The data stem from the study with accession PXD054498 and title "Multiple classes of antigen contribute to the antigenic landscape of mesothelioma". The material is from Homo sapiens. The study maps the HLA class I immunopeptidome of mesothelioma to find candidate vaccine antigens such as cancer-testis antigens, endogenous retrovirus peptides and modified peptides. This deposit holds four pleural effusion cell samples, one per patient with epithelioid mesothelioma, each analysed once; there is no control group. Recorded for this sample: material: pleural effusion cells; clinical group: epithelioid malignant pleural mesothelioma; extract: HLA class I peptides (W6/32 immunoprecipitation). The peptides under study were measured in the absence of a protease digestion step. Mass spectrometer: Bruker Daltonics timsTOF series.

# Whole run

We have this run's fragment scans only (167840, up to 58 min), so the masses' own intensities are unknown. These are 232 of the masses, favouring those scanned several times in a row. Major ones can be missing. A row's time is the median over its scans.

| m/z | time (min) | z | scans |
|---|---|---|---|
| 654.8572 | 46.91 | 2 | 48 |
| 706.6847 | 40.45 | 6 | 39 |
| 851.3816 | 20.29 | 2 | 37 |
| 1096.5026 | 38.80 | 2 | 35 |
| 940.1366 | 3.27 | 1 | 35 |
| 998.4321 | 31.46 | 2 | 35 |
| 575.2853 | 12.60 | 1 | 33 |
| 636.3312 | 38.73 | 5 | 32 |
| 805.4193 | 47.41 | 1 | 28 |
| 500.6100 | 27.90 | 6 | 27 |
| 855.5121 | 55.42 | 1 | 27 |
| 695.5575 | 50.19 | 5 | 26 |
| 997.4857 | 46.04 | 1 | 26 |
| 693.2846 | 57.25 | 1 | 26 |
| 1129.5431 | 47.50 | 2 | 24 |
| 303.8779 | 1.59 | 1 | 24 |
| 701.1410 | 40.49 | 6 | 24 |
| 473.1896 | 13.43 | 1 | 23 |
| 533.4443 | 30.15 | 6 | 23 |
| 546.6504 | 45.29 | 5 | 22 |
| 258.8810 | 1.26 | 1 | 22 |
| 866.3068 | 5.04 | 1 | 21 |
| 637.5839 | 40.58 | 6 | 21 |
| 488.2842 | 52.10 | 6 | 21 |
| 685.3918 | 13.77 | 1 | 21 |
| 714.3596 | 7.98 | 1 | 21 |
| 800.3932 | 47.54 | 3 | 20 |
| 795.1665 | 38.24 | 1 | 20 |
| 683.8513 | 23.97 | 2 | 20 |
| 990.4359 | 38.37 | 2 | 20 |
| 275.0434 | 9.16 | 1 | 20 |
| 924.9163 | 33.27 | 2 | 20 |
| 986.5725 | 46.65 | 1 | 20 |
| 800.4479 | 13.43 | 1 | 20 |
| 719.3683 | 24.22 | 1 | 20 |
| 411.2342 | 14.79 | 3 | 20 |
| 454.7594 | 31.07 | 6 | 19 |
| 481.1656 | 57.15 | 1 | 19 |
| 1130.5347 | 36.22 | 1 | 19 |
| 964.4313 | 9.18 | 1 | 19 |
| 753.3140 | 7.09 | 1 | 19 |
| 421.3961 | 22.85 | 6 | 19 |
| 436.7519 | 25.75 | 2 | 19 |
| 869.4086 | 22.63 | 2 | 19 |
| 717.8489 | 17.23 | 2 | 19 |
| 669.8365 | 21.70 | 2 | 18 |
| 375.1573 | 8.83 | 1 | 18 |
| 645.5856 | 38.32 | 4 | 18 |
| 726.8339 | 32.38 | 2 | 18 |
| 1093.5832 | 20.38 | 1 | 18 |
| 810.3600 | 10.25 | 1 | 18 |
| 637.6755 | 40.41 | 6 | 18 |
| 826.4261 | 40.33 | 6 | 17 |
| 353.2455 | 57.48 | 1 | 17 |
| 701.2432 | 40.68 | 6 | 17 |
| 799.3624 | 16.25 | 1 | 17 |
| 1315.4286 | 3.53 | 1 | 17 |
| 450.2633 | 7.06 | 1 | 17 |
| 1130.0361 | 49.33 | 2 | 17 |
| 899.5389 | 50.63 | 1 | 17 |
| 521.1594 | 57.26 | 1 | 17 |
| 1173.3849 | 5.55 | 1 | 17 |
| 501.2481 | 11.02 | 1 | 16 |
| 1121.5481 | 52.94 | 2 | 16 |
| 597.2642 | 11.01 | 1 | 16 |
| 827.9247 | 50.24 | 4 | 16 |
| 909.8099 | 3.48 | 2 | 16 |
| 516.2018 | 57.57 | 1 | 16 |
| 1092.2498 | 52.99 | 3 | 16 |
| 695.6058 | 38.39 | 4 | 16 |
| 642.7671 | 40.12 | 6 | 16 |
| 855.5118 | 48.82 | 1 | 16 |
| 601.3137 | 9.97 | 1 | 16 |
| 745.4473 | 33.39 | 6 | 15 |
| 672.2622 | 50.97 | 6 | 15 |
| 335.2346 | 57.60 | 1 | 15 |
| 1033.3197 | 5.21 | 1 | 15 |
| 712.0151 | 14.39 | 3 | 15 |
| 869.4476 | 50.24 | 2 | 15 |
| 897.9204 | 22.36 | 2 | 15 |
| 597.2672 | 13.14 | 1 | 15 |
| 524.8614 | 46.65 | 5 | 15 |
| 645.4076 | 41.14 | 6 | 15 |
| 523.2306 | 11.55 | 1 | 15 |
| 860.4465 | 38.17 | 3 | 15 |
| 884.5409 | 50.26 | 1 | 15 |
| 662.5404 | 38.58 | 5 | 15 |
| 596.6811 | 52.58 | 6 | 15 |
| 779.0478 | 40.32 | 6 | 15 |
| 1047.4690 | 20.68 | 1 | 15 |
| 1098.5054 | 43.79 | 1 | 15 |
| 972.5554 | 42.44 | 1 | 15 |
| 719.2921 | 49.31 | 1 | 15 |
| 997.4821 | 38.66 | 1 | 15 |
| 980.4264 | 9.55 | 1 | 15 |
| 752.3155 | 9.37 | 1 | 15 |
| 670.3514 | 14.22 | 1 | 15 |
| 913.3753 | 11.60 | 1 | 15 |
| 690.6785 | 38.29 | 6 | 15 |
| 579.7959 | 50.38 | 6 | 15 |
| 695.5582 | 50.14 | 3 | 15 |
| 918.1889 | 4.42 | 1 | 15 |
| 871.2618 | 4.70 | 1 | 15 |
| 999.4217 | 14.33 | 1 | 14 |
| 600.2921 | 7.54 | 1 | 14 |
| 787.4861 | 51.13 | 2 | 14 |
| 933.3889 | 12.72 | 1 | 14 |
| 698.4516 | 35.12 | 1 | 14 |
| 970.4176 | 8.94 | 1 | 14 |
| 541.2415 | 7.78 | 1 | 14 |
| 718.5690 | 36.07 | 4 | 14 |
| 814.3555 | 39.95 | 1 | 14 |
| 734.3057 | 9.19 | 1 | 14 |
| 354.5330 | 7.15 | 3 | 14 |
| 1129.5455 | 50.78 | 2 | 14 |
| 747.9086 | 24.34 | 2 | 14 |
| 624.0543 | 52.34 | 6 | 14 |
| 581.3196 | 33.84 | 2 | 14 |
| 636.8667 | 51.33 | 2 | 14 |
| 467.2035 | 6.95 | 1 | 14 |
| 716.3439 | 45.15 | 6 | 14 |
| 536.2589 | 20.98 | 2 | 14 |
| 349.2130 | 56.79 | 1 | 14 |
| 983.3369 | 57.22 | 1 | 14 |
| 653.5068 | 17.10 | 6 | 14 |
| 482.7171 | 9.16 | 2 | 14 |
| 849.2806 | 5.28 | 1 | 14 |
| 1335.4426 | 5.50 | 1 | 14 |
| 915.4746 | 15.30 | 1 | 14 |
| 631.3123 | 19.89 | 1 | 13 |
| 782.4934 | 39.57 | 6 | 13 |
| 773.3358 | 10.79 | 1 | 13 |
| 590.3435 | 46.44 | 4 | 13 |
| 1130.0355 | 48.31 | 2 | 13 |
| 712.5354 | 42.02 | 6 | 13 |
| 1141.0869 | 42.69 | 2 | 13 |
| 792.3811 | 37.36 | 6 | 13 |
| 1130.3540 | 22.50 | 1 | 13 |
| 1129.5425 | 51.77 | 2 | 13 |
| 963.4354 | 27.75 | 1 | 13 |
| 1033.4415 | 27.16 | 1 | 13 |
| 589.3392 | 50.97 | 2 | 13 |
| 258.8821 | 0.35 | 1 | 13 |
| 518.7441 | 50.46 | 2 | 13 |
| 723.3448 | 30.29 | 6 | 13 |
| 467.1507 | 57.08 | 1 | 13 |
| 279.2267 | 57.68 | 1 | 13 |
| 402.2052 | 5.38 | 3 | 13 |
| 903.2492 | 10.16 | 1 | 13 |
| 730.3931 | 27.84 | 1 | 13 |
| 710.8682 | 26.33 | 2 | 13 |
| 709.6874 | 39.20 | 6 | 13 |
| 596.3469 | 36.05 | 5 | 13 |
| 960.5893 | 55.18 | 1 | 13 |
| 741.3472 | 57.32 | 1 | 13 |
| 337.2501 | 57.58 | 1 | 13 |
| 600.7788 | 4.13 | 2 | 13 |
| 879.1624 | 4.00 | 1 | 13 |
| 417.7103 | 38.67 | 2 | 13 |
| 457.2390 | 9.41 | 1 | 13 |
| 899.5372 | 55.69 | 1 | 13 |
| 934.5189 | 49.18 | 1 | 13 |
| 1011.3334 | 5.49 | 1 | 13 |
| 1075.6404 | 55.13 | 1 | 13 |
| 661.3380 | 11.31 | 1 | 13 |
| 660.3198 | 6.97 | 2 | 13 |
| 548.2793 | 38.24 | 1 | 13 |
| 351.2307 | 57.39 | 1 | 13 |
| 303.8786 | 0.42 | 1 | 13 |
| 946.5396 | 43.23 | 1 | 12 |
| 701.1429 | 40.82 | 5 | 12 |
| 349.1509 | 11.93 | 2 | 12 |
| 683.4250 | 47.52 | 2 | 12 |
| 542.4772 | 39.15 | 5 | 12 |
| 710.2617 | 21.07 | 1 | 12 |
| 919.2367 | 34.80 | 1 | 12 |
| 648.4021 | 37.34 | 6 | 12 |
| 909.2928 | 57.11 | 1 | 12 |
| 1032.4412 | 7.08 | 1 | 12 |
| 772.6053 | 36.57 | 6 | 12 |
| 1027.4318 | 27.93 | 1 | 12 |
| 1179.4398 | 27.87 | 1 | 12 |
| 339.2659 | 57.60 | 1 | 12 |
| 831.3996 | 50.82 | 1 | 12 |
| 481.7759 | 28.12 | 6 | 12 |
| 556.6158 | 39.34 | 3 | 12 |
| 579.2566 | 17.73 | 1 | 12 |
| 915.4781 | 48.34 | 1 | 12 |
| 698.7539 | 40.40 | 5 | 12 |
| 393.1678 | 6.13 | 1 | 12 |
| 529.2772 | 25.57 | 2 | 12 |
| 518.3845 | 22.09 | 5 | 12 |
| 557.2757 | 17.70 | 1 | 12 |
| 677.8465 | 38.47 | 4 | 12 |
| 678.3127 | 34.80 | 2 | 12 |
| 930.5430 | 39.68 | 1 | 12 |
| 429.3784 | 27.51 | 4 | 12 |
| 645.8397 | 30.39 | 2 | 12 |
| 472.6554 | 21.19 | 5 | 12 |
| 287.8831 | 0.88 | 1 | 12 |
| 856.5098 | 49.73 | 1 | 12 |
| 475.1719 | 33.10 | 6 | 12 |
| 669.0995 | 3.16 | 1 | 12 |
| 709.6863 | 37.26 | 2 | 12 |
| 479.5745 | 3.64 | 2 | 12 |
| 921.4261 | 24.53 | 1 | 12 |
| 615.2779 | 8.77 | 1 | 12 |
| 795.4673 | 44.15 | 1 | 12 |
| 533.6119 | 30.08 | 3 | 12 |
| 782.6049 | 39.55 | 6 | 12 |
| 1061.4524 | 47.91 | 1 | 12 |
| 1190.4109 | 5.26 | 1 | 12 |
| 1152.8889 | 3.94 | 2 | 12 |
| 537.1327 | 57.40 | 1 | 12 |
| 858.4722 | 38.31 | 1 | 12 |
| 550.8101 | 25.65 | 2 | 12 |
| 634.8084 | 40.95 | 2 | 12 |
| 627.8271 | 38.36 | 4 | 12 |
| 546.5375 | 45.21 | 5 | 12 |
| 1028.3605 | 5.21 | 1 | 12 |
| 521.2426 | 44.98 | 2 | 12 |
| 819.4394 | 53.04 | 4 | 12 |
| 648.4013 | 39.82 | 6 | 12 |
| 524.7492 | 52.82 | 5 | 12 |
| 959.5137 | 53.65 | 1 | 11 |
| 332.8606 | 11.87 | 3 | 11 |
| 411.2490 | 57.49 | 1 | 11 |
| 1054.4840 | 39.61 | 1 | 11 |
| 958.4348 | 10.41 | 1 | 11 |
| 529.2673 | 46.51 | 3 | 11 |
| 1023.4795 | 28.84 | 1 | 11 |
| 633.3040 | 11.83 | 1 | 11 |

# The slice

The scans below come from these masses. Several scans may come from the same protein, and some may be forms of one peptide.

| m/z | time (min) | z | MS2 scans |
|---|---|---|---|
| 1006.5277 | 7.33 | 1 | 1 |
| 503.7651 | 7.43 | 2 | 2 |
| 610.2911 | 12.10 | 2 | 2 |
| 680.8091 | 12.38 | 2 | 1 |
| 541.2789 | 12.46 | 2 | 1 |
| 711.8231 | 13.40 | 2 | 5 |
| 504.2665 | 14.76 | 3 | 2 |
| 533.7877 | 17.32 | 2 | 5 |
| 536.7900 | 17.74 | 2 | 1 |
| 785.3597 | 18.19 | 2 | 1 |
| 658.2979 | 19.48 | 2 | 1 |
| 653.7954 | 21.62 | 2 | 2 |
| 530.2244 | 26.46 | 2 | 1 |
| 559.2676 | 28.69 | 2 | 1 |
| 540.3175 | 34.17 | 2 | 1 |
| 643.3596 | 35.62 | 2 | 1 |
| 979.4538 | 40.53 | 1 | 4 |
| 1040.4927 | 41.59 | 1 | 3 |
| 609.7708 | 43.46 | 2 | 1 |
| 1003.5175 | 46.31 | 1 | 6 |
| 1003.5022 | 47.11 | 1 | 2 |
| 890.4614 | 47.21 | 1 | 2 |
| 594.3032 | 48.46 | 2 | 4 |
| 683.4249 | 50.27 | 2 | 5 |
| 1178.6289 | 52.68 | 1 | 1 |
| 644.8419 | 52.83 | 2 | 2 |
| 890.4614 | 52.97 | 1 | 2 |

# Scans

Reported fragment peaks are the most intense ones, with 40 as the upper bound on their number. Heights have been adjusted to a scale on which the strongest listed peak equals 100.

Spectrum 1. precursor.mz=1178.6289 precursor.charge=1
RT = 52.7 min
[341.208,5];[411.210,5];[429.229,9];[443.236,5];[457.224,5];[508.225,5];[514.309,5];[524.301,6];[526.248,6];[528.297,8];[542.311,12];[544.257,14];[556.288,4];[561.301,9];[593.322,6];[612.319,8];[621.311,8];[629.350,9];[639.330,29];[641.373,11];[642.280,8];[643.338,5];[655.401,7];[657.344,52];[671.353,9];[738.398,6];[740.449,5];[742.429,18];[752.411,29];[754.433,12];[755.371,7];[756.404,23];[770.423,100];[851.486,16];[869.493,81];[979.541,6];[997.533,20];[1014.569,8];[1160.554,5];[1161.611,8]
Matched peaks:
ion	m/z
b4	457.224
b5	544.257
b6	657.344
b7	770.423
b8	869.493
b9	997.533
b5-18	526.248
b6-18	639.330
b7-18	752.411
b8-18	851.486
b9-18	979.541
a4	429.229
a6	629.350
a7	742.429
prec-17	1161.611
Matches: {"EVLDSLLVQY": "confident, 99%"}

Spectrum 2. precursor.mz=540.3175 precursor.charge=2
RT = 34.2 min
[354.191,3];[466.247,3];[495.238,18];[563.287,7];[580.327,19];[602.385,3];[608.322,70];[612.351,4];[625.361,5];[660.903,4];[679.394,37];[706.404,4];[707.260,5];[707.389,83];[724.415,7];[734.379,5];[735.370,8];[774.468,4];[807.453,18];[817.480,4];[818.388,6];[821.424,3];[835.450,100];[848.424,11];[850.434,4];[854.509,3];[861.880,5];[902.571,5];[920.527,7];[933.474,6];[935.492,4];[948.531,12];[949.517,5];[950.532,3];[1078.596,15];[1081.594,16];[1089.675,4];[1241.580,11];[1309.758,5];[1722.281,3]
Matched peaks:
ion	m/z
b4	495.238
b5	608.322
b6	707.389
b7	835.450
b8	948.531
a5	580.327
a6	679.394
a7	807.453
a8	920.527
Matches: {"RHSNLVQLL": "confident, 99%"}

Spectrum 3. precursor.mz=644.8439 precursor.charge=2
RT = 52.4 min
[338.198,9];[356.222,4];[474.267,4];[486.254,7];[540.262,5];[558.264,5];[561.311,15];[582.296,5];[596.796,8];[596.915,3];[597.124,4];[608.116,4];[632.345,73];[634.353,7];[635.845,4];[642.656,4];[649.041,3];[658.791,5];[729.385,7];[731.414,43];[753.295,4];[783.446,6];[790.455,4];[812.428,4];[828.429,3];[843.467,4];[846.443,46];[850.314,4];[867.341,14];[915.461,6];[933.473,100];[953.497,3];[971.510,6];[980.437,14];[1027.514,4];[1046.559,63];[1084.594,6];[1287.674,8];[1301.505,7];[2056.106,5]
Matched peaks:
ion	m/z
y4	561.311
y5	632.345
y6	731.414
y7	846.443
y8	933.473
y9	1046.559
b9	971.510
b9(2+)	486.254
b10	1084.594
y7-18	828.429
y8-18	915.461
b5-18	540.262
b9-18	953.497
prec-18(2+)	635.845
Matches: {"EILSDVASRLW": "confident, 99%"}

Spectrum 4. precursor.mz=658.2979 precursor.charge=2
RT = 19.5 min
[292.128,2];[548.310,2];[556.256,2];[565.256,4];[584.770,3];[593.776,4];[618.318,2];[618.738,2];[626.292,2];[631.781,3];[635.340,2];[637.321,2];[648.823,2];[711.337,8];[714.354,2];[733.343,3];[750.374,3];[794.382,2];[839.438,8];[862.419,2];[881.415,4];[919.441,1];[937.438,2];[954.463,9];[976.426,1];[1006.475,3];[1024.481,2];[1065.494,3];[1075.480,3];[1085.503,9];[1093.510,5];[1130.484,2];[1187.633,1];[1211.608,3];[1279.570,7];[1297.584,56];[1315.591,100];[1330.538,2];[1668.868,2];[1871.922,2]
Matched peaks:
ion	m/z
y2	292.128
y6	711.337
y7	839.438
y8	954.463
y9	1085.503
y10(2+)	593.776
b6	733.343
b8	937.438
b9	1024.481
b10(2+)	556.256
y10-18(2+)	584.770
b7-18	862.419
b8-18	919.441
prec	1315.591
Matches: {"ETMDKKFGSSW": "confident, 99%"}

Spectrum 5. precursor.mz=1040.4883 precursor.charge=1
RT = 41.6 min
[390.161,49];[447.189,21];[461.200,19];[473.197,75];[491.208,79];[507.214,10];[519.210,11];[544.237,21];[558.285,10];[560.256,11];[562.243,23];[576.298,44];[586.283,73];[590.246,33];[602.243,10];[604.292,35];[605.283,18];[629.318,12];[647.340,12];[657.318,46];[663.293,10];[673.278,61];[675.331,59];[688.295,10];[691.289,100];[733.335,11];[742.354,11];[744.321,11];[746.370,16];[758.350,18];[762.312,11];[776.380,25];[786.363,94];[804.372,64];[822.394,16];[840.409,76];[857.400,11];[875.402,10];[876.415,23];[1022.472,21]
Matched peaks:
ion	m/z
y7	840.409
b4	461.200
b5	590.246
b6	691.289
b7	804.372
b8	875.402
y7-18	822.394
b6-18	673.278
b7-18	786.363
b8-18	857.400
a5	562.243
a6	663.293
a7	776.380
prec-18	1022.472
internal EPY	390.161
internal PYET	491.208
internal EPYE	519.210
internal PYETI	604.292
internal PYETIA	675.331
Matches: {"AEPYETIAF": "confident, 99%"}

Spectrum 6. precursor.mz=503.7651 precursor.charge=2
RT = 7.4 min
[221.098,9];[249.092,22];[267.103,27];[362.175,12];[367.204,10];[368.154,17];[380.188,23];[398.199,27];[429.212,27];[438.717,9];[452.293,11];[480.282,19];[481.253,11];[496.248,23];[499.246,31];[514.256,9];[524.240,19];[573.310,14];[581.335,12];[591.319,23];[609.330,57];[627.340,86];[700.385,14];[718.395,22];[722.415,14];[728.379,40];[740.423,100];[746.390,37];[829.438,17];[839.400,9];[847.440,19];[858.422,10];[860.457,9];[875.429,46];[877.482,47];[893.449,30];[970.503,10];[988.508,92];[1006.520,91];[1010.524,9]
Matched peaks:
ion	m/z
y3	398.199
y4	499.246
y5	627.340
y6	740.423
y7	877.482
b2	267.103
b3	380.188
b5	609.330
b6	746.390
b7	875.429
y6-18	722.415
y7-17	860.457
b3-18	362.175
b5-18	591.319
b6-18	728.379
b7-18(2+)	429.212
a5	581.335
a6	718.395
a7	847.440
prec	1006.520
internal KTH	367.204
internal THE	368.154
internal HIKT	480.282
internal KTHE	496.248
Matches: {"EHIKTHEL": "confident, 99%"}

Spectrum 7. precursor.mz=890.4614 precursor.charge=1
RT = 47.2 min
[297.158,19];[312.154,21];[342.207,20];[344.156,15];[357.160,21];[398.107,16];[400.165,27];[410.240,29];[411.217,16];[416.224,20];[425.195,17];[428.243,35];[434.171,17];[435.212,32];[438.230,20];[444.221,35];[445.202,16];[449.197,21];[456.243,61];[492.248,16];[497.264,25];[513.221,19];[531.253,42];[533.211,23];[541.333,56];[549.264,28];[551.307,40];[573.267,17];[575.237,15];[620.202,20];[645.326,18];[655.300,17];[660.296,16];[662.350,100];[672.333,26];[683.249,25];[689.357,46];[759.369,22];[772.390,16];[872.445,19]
Matched peaks:
ion	m/z
y5	492.248
y6	549.264
y7	662.350
b3	342.207
b5	456.243
b7	672.333
b8	759.369
y6-18	531.253
b5-18	438.230
b6-18	551.307
a5	428.243
prec-18	872.445
Matches: {"EVIGGLCSL": "probable, 95%"}

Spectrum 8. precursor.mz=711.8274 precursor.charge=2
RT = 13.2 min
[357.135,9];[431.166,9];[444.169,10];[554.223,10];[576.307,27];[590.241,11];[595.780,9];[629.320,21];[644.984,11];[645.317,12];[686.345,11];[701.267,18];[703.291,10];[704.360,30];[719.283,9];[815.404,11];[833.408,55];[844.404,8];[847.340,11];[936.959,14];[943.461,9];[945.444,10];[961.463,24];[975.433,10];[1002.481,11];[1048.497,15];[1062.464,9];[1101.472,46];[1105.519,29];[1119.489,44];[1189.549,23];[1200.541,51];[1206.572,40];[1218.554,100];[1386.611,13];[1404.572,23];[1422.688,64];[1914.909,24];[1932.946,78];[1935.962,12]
Matched peaks:
ion	m/z
y5	576.307
y6	704.360
y7	833.408
y8	961.463
y9	1048.497
y10	1105.519
y11	1206.572
b6	590.241
b7	719.283
b8	847.340
b9	975.433
b10	1062.464
b11	1119.489
b12	1218.554
y6-18	686.345
y7-18	815.404
y8-18	943.461
y11-17	1189.549
b4-18	357.135
b5-18	444.169
b7-18	701.267
b11-18	1101.472
b12-18	1200.541
Matches: {"ESTGSQEQKSGVW": "confident, 99%"}

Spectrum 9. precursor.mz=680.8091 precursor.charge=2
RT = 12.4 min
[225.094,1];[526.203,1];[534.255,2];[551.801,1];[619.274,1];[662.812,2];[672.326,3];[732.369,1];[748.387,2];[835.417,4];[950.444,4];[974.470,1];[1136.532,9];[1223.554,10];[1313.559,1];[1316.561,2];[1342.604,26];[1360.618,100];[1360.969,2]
Matched peaks:
ion	m/z
y5	534.255
y7	748.387
y8	835.417
y9	950.444
y10	1136.532
y11	1223.554
b2	225.094
b4	526.203
prec	1360.618
Matches: {"HSWDSTISGSQR": "confident, 99%"}

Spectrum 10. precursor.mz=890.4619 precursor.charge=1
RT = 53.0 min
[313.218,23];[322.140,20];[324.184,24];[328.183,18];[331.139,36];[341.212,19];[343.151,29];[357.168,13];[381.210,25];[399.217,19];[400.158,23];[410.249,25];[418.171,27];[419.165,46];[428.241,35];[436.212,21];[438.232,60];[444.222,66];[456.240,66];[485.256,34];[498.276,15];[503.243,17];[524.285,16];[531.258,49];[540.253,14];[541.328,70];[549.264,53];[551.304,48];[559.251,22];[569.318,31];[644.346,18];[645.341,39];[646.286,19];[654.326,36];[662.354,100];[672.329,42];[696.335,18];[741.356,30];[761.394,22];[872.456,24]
Same precursor as scan 7, but 6 min later. Recurring here: that scan's b5, b7, y6 and y7.
Matched peaks:
ion	m/z
y3	322.140
y6	549.264
y7	662.354
b4	399.217
b5	456.240
b6	569.318
b7	672.329
y6-18	531.258
y7-18	644.346
b4-18	381.210
b5-18	438.232
b6-18	551.304
b7-18	654.326
b8-18	741.356
a5	428.241
a6	541.328
prec-18	872.456
internal GGLC	331.139
internal IGGL	341.212
Matches: {"EVIGGLCSL": "confident, 99%"}

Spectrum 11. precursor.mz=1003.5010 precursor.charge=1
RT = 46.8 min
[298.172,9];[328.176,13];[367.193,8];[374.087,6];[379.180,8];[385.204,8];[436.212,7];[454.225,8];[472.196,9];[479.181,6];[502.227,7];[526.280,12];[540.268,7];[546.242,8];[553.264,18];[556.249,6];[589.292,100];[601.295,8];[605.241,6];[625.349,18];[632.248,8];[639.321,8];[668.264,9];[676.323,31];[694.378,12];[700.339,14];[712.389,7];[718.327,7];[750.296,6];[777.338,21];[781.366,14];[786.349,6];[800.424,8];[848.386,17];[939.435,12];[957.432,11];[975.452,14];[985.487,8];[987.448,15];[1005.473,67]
Matched peaks:
ion	m/z
y5	589.292
y6	676.323
b6	625.349
prec-18	985.487
internal SPL	298.172
internal SPLS	385.204
Matches: {"EVVSPLSSW": "confident, 99%"}

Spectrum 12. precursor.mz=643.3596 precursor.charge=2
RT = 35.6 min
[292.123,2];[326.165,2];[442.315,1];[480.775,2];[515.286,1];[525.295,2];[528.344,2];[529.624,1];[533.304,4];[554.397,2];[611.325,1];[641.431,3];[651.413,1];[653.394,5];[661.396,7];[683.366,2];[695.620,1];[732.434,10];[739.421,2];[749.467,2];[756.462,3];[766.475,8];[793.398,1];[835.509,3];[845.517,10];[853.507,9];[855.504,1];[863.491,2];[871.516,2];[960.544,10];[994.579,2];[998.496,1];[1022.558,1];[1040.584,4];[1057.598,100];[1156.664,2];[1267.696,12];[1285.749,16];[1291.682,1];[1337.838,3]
Matched peaks:
ion	m/z
y2	292.123
y4	533.304
y5	661.396
y6	732.434
y7	845.517
y8	960.544
y8(2+)	480.775
y9	1057.598
y10	1156.664
b3	326.165
b9	994.579
y4-18	515.286
b8-18	863.491
internal PDIAK	525.295
internal PDIAKK	653.394
Matches: {"EVPDIAKKLSW": "confident, 99%"}

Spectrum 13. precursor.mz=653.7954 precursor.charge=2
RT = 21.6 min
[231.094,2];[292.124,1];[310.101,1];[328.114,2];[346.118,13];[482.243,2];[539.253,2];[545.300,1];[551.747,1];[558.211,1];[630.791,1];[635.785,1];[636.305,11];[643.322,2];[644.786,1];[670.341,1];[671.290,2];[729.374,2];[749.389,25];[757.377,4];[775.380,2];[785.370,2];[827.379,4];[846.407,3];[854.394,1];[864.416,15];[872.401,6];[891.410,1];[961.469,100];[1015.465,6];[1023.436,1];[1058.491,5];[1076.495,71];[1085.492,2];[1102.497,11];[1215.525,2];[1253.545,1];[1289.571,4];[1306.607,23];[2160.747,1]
Matched peaks:
ion	m/z
y2	292.124
y5	636.305
y6	749.389
y7	864.416
y8	961.469
y9	1076.495
b2	231.094
b3	346.118
b5	558.211
b6	671.290
b7	827.379
b9	1015.465
b10	1102.497
b10(2+)	551.747
y7-18	846.407
y9-18	1058.491
b3-18	328.114
b10-17	1085.492
prec-18(2+)	644.786
internal PDLRTS	670.341
Matches: {"TEDPDLRTSSW": "confident, 99%"}

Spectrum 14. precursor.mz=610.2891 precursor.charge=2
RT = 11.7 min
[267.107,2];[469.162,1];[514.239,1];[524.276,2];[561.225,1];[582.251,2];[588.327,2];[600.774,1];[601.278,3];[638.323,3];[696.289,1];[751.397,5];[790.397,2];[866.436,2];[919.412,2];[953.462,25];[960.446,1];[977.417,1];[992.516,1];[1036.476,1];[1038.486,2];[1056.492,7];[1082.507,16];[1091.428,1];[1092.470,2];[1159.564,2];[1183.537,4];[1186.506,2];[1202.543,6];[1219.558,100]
Matched peaks:
ion	m/z
y4	524.276
y5	638.323
y6	751.397
y7	866.436
y8	953.462
y9	1082.507
b2	267.107
b4	469.162
b5	582.251
b6	696.289
b9	1038.486
prec-18(2+)	601.278
prec	1219.558
Matches: {"HESDINSVRY": "confident, 99%"}

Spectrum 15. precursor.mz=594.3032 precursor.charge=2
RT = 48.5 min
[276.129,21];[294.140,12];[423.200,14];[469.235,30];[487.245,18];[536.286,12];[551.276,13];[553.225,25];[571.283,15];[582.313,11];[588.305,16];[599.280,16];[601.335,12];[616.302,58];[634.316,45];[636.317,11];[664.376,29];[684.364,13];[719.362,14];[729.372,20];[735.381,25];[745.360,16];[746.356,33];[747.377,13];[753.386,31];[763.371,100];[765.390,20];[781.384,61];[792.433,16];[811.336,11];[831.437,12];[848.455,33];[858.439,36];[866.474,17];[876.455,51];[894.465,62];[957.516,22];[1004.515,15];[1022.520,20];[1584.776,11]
Matched peaks:
ion	m/z
y2	294.140
y7	957.516
b4	487.245
b5	634.316
b6	781.384
b7	894.465
b8	1022.520
y2-18	276.129
y4-18	536.286
b4-18	469.235
b5-18	616.302
b6-18	763.371
b7-18	876.455
b8-18	1004.515
a6	753.386
a7	866.474
internal QFF	423.200
Matches: {"ETKQFFLQF": "confident, 99%"}

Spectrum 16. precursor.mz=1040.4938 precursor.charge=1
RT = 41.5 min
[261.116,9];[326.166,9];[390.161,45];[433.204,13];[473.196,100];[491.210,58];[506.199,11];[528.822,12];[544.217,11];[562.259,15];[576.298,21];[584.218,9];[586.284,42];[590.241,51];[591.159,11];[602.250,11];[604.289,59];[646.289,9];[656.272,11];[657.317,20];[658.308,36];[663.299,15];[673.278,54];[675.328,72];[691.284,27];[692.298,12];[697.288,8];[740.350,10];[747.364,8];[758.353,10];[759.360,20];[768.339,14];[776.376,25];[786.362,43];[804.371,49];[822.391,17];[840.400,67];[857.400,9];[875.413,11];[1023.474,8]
Same precursor as scan 5 and at about the same time. Shared peaks include that scan's b5, b6, b7, b8 and y7.
Matched peaks:
ion	m/z
y7	840.400
b5	590.241
b6	691.284
b7	804.371
b8	875.413
y7-18	822.391
b6-18	673.278
b7-18	786.362
b8-18	857.400
a6	663.299
a7	776.376
prec-17	1023.474
internal EPY	390.161
internal PYET	491.210
internal PYETI	604.289
internal PYETIA	675.328
b6+i	692.298
Matches: {"AEPYETIAF": "confident, 99%"}

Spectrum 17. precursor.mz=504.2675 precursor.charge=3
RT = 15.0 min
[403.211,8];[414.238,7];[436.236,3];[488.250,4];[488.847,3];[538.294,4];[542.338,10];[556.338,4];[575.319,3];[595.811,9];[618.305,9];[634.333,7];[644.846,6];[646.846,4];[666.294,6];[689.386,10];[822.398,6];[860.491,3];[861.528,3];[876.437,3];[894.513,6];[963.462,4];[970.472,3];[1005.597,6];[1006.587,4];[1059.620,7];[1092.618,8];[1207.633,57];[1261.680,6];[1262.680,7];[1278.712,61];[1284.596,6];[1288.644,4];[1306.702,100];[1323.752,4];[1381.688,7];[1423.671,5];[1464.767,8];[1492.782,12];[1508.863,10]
Matched peaks:
ion	m/z
y5	634.333
y7	822.398
b3	414.238
b4	542.338
b5	689.386
b8	1005.597
b9	1092.618
b10	1207.633
b11	1306.702
b7-17	860.491
b9-17(2+)	538.294
b10-17(2+)	595.811
b11-18	1288.644
b11-18(2+)	644.846
a11	1278.712
b8+i	1006.587
Matches: {"REKKFSTKSDVW": "confident, 99%"}

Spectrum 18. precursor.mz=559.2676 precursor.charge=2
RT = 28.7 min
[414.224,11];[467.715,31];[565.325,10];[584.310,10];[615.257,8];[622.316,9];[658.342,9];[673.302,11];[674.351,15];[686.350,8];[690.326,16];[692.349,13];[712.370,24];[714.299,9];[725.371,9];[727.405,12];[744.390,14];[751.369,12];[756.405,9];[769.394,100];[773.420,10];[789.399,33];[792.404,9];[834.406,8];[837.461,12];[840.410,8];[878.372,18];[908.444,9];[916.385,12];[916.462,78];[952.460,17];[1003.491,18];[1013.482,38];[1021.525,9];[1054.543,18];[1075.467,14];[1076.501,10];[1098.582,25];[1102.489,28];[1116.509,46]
Matched peaks:
ion	m/z
y4	584.310
y5	712.370
y6	769.394
y7	916.462
y8	1003.491
b6	690.326
b7	789.399
b8	952.460
b6-17	673.302
Matches: {"NSFGQRVYF": "confident, 99%"}

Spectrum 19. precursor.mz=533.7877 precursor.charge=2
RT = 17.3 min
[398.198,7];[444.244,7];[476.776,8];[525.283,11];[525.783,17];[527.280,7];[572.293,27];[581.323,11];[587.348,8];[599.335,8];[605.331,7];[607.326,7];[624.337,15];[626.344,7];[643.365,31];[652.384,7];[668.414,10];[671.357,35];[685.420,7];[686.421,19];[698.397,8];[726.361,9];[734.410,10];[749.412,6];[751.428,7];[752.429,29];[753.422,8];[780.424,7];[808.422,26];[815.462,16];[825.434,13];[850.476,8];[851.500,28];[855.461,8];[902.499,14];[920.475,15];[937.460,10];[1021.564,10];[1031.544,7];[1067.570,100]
Matched peaks: no assignments
Matches: unknown

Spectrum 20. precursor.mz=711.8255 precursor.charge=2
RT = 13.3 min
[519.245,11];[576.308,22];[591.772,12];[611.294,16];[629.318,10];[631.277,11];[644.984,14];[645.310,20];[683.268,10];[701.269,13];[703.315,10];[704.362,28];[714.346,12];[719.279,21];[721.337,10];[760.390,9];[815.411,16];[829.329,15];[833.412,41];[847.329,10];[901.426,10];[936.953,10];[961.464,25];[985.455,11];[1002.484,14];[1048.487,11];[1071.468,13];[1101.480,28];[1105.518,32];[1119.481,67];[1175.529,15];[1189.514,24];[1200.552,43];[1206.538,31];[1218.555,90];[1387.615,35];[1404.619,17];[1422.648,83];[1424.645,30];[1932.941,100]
The same precursor as scan 8 and at about the same time. Recurring here: scan 8's b11, b12, y5, y6, y7, y8, y9 and y10.
Matched peaks:
ion	m/z
y5	576.308
y6	704.362
y7	833.412
y8	961.464
y9	1048.487
y10	1105.518
y11	1206.538
b7	719.279
b8	847.329
b11	1119.481
b12	1218.555
y7-18	815.411
y11-17	1189.514
b7-18	701.269
b8-18	829.329
b11-18	1101.480
b12-18	1200.552
prec-17(2+)	703.315
prec	1422.648
Matches: {"ESTGSQEQKSGVW": "confident, 99%"}

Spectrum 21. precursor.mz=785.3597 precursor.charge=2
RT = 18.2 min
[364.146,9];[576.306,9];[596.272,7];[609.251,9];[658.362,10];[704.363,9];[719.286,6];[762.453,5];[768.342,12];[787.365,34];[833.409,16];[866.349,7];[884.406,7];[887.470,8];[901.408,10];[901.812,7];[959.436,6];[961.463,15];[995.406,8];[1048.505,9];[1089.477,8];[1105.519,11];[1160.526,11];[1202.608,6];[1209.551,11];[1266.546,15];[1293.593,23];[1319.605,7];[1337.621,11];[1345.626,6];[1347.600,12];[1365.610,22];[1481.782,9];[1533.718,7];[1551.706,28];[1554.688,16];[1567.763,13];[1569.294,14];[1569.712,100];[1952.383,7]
Compared with scan 8, the neutral mass is about 147.06 Da heavier. Recurring here: that scan's y5, y6, y7, y8, y9 and y10. Shifted by that mass: that scan's b7 to 866.349 (b8 here), b11 to 1266.546 (b12 here), b12 to 1365.610 (b13 here).
Matched peaks:
ion	m/z
y5	576.306
y6	704.363
y7	833.409
y8	961.463
y9	1048.505
y10	1105.519
y12	1293.593
b3	364.146
b6	609.251
b8	866.349
b12	1266.546
b13	1365.610
b7-18	719.286
b11-18(2+)	596.272
b13-18	1347.600
a13	1337.621
prec	1569.712
Matches: {"FESTGSQEQKSGVW": "confident, 99%"}

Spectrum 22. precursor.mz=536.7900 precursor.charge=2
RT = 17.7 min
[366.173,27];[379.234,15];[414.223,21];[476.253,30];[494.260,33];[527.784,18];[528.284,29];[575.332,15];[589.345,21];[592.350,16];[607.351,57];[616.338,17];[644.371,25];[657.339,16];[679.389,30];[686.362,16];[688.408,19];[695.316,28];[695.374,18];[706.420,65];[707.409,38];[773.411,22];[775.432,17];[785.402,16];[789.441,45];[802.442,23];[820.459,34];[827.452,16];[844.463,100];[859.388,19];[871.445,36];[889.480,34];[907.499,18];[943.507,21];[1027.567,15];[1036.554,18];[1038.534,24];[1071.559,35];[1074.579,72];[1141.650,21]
Matched peaks:
ion	m/z
y6	707.409
y7	844.463
b3	366.173
b4	494.260
b5	607.351
b6	706.420
b7	820.459
b8	907.499
y7-17(2+)	414.223
b4-18	476.253
b5-18	589.345
b6-18	688.408
b7-18	802.442
b8-18	889.480
prec-18(2+)	527.784
prec-17(2+)	528.284
Matches: {"EVHKIVNSF": "confident, 99%"}

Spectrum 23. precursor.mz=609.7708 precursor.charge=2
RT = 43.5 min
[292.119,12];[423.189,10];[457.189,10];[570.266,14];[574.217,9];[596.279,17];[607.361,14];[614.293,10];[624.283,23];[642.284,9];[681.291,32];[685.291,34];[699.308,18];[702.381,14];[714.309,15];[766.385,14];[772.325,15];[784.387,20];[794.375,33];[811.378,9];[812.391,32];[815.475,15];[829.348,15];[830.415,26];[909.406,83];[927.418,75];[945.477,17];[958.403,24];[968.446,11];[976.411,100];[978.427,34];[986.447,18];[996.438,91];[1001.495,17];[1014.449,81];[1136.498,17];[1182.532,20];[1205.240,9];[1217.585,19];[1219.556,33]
Matched peaks:
ion	m/z
y7	829.348
y8	976.411
b5	642.284
b6	699.308
b7	812.391
b8	927.418
b9	1014.449
y8-18	958.403
b6-18	681.291
b7-18	794.375
b8-18	909.406
b9-18	996.438
a5	614.293
a7	784.387
a9	986.447
Matches: {"ELFDHGLDSW": "confident, 99%"}

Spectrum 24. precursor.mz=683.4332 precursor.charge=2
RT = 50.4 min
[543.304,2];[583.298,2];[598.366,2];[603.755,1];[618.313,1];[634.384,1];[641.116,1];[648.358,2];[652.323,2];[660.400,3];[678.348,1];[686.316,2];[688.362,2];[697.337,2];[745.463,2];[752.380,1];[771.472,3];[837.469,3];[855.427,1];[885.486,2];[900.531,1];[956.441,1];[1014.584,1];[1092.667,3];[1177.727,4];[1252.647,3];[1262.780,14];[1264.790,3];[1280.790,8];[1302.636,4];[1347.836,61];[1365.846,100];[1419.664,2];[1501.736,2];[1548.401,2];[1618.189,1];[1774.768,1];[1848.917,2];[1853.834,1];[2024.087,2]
Matched peaks: no assignments
Matches: none found

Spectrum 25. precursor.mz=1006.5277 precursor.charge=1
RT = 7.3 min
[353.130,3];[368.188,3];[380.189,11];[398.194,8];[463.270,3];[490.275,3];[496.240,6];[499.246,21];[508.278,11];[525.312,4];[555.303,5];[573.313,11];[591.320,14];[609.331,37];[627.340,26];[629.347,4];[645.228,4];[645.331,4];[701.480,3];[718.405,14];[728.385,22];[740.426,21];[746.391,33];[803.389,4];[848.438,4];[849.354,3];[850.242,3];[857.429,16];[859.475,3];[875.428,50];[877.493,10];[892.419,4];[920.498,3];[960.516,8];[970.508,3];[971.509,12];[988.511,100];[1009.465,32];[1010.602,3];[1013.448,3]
The same neutral mass as scan 6, at another charge and at about the same time. The peaks in common include that scan's b5, b6, b7, y3, y4, y5, y6 and y7.
Matched peaks:
ion	m/z
y3	398.194
y4	499.246
y5	627.340
y6	740.426
y7	877.493
b3	380.189
b4	508.278
b5	609.331
b6	746.391
b7	875.428
y7-18	859.475
b4-18	490.275
b5-18	591.320
b6-18	728.385
b7-18	857.429
prec-18	988.511
internal KTHE	496.240
Matches: {"EHIKTHEL": "confident, 99%"}

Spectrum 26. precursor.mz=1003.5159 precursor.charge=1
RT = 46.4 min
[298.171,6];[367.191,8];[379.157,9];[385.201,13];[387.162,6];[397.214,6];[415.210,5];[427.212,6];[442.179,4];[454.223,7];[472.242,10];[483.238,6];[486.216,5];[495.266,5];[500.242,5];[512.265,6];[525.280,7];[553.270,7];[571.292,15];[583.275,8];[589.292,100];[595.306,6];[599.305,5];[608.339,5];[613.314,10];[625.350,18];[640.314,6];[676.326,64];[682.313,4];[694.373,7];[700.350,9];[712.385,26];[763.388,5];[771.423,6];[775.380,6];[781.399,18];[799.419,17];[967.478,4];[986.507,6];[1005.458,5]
The same precursor as scan 11 and at about the same time. Shared peaks include scan 11's b6, y5 and y6.
Matched peaks:
ion	m/z
y3	379.157
y5	589.292
y6	676.326
y7	775.380
b4	415.210
b5	512.265
b6	625.350
b7	712.385
b8	799.419
y5-18	571.292
b4-18	397.214
b7-18	694.373
b8-18	781.399
a8	771.423
internal SPL	298.171
internal SPLS	385.201
Matches: {"EVVSPLSSW": "probable, 90%"}

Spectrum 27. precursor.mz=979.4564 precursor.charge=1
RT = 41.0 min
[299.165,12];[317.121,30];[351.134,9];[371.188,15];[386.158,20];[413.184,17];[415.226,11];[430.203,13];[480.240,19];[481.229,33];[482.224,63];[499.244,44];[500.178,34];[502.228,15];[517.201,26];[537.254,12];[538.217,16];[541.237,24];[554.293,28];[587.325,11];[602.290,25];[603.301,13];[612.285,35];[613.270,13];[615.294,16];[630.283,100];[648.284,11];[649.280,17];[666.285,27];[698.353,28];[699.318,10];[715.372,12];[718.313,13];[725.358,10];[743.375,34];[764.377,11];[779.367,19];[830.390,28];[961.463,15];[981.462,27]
Matched peaks:
ion	m/z
y5	538.217
y6	666.285
y7	779.367
b5	499.244
b6	630.283
b7	743.375
b8	830.390
y6-18	648.284
b5-18	481.229
b5-17	482.224
b6-18	612.285
b6-17	613.270
b7-18	725.358
a6	602.290
a7	715.372
internal IQG	299.165
internal QGM	317.121
internal IQGM	430.203
a6+i	603.301
Matches: {"EAIQGMLSM": "confident, 99%"}

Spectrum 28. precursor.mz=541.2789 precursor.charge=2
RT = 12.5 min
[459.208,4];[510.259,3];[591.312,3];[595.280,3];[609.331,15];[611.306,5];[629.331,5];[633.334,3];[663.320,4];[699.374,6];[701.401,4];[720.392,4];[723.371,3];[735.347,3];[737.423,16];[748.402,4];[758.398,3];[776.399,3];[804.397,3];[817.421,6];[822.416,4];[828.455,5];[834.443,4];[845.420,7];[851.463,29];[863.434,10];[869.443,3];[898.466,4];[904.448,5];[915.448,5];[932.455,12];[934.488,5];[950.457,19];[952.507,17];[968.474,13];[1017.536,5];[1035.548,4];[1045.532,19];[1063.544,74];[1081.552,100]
Matched peaks:
ion	m/z
y5	609.331
y6	737.423
y7	851.463
y8	952.507
b5	629.331
b6	776.399
b7	863.434
b8	950.457
y5-18	591.312
y6-17	720.392
y7-17	834.443
y8-18	934.488
b6-18	758.398
b7-18	845.420
b8-18	932.455
a6	748.402
prec	1081.552
Matches: {"ETNKRFSSL": "confident, 99%"}

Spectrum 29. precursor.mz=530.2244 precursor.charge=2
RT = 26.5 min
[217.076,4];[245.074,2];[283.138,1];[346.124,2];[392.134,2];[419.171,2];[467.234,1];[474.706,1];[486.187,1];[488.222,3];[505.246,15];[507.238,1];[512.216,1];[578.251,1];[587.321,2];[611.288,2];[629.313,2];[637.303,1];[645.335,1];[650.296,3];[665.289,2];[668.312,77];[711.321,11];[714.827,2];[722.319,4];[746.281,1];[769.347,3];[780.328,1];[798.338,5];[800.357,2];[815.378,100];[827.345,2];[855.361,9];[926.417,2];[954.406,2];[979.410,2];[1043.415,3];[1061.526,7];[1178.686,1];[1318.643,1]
Matched peaks:
ion	m/z
y4	505.246
y5	668.312
y6	815.378
b2	245.074
b3	392.134
b5	711.321
b6	798.338
b7	855.361
y4-17	488.222
y5-18	650.296
y7-18	926.417
b6-18	780.328
b7-18(2+)	419.171
a2	217.076
internal FYR	467.234
Matches: {"DEFYRSGW": "confident, 99%"}

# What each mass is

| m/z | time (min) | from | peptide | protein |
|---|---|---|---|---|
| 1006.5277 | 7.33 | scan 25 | EHIKTHEL | CSK |
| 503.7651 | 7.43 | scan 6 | EHIKTHEL | CSK |
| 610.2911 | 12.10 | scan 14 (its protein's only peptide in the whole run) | HESDINSVRY | GNB5 (rests on one peptide) |
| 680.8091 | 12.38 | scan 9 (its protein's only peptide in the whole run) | HSWDSTISGSQR | RIPK2 (rests on one peptide) |
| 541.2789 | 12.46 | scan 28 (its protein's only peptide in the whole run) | ETNKRFSSL | PAG1 (rests on one peptide) |
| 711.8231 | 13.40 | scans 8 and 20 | ESTGSQEQKSGVW | PLSCR1 |
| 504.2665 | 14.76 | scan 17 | REKKFSTKSDVW | CSK |
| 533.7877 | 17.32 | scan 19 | unknown | - |
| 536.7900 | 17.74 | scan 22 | EVHKIVNSF | FHIP2A |
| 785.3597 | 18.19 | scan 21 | FESTGSQEQKSGVW | PLSCR1 |
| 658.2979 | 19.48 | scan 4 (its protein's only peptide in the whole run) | ETMDKKFGSSW | DNAL4 (rests on one peptide) |
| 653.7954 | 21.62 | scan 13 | TEDPDLRTSSW | KDM7A |
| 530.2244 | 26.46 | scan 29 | DEFYRSGW | CSK |
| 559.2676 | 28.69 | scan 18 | NSFGQRVYF | PLSCR1 |
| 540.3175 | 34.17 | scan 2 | RHSNLVQLL | CSK |
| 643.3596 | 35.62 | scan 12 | EVPDIAKKLSW | KDM7A |
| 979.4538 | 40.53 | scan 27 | EAIQGMLSM | KDM7A (or a close relative) |
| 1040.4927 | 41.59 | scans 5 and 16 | AEPYETIAF | SF3A2 |
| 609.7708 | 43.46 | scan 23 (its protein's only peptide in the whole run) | ELFDHGLDSW | SELENOI (rests on one peptide) |
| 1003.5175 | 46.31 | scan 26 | EVVSPLSSW | PIGU |
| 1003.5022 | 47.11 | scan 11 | EVVSPLSSW | PIGU |
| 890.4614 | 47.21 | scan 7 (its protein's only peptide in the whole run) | EVIGGLCSL | TFAP4 (rests on one peptide) |
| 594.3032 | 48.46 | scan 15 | ETKQFFLQF | SF3A2 |
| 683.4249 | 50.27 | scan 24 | unknown | - |
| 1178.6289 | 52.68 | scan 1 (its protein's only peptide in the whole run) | EVLDSLLVQY | IGF2BP3 (rests on one peptide) |
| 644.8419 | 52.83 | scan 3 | EILSDVASRLW | ATG4B |
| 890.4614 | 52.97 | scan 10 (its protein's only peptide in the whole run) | EVIGGLCSL | TFAP4 (rests on one peptide) |

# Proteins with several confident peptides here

- Scans 2, 6, 17, 25 and 29: 4 peptides of Tyrosine-protein kinase CSK (CSK, P41240). These scans cover residues 181-188, 244-252, 359-370 and 441-448 of its 450 residues.
- Scans 5, 15 and 16: 2 peptides of Splicing factor 3A subunit 2 (SF3A2, Q15428). These scans cover residues 173-181 and 202-210 of its 464 residues.
- Scans 8, 18, 20 and 21: 3 peptides of Phospholipid scramblase 1 (PLSCR1, O15162). These scans cover residues 133-141 and 305-318 of its 318 residues.
- Scans 12, 13 and 27: 3 peptides of Lysine-specific demethylase 7A (KDM7A, Q6ZMT4). These scans cover residues 240-250, 733-741 and 797-807 of its 941 residues. 1 of the peptides could also come from a close relative.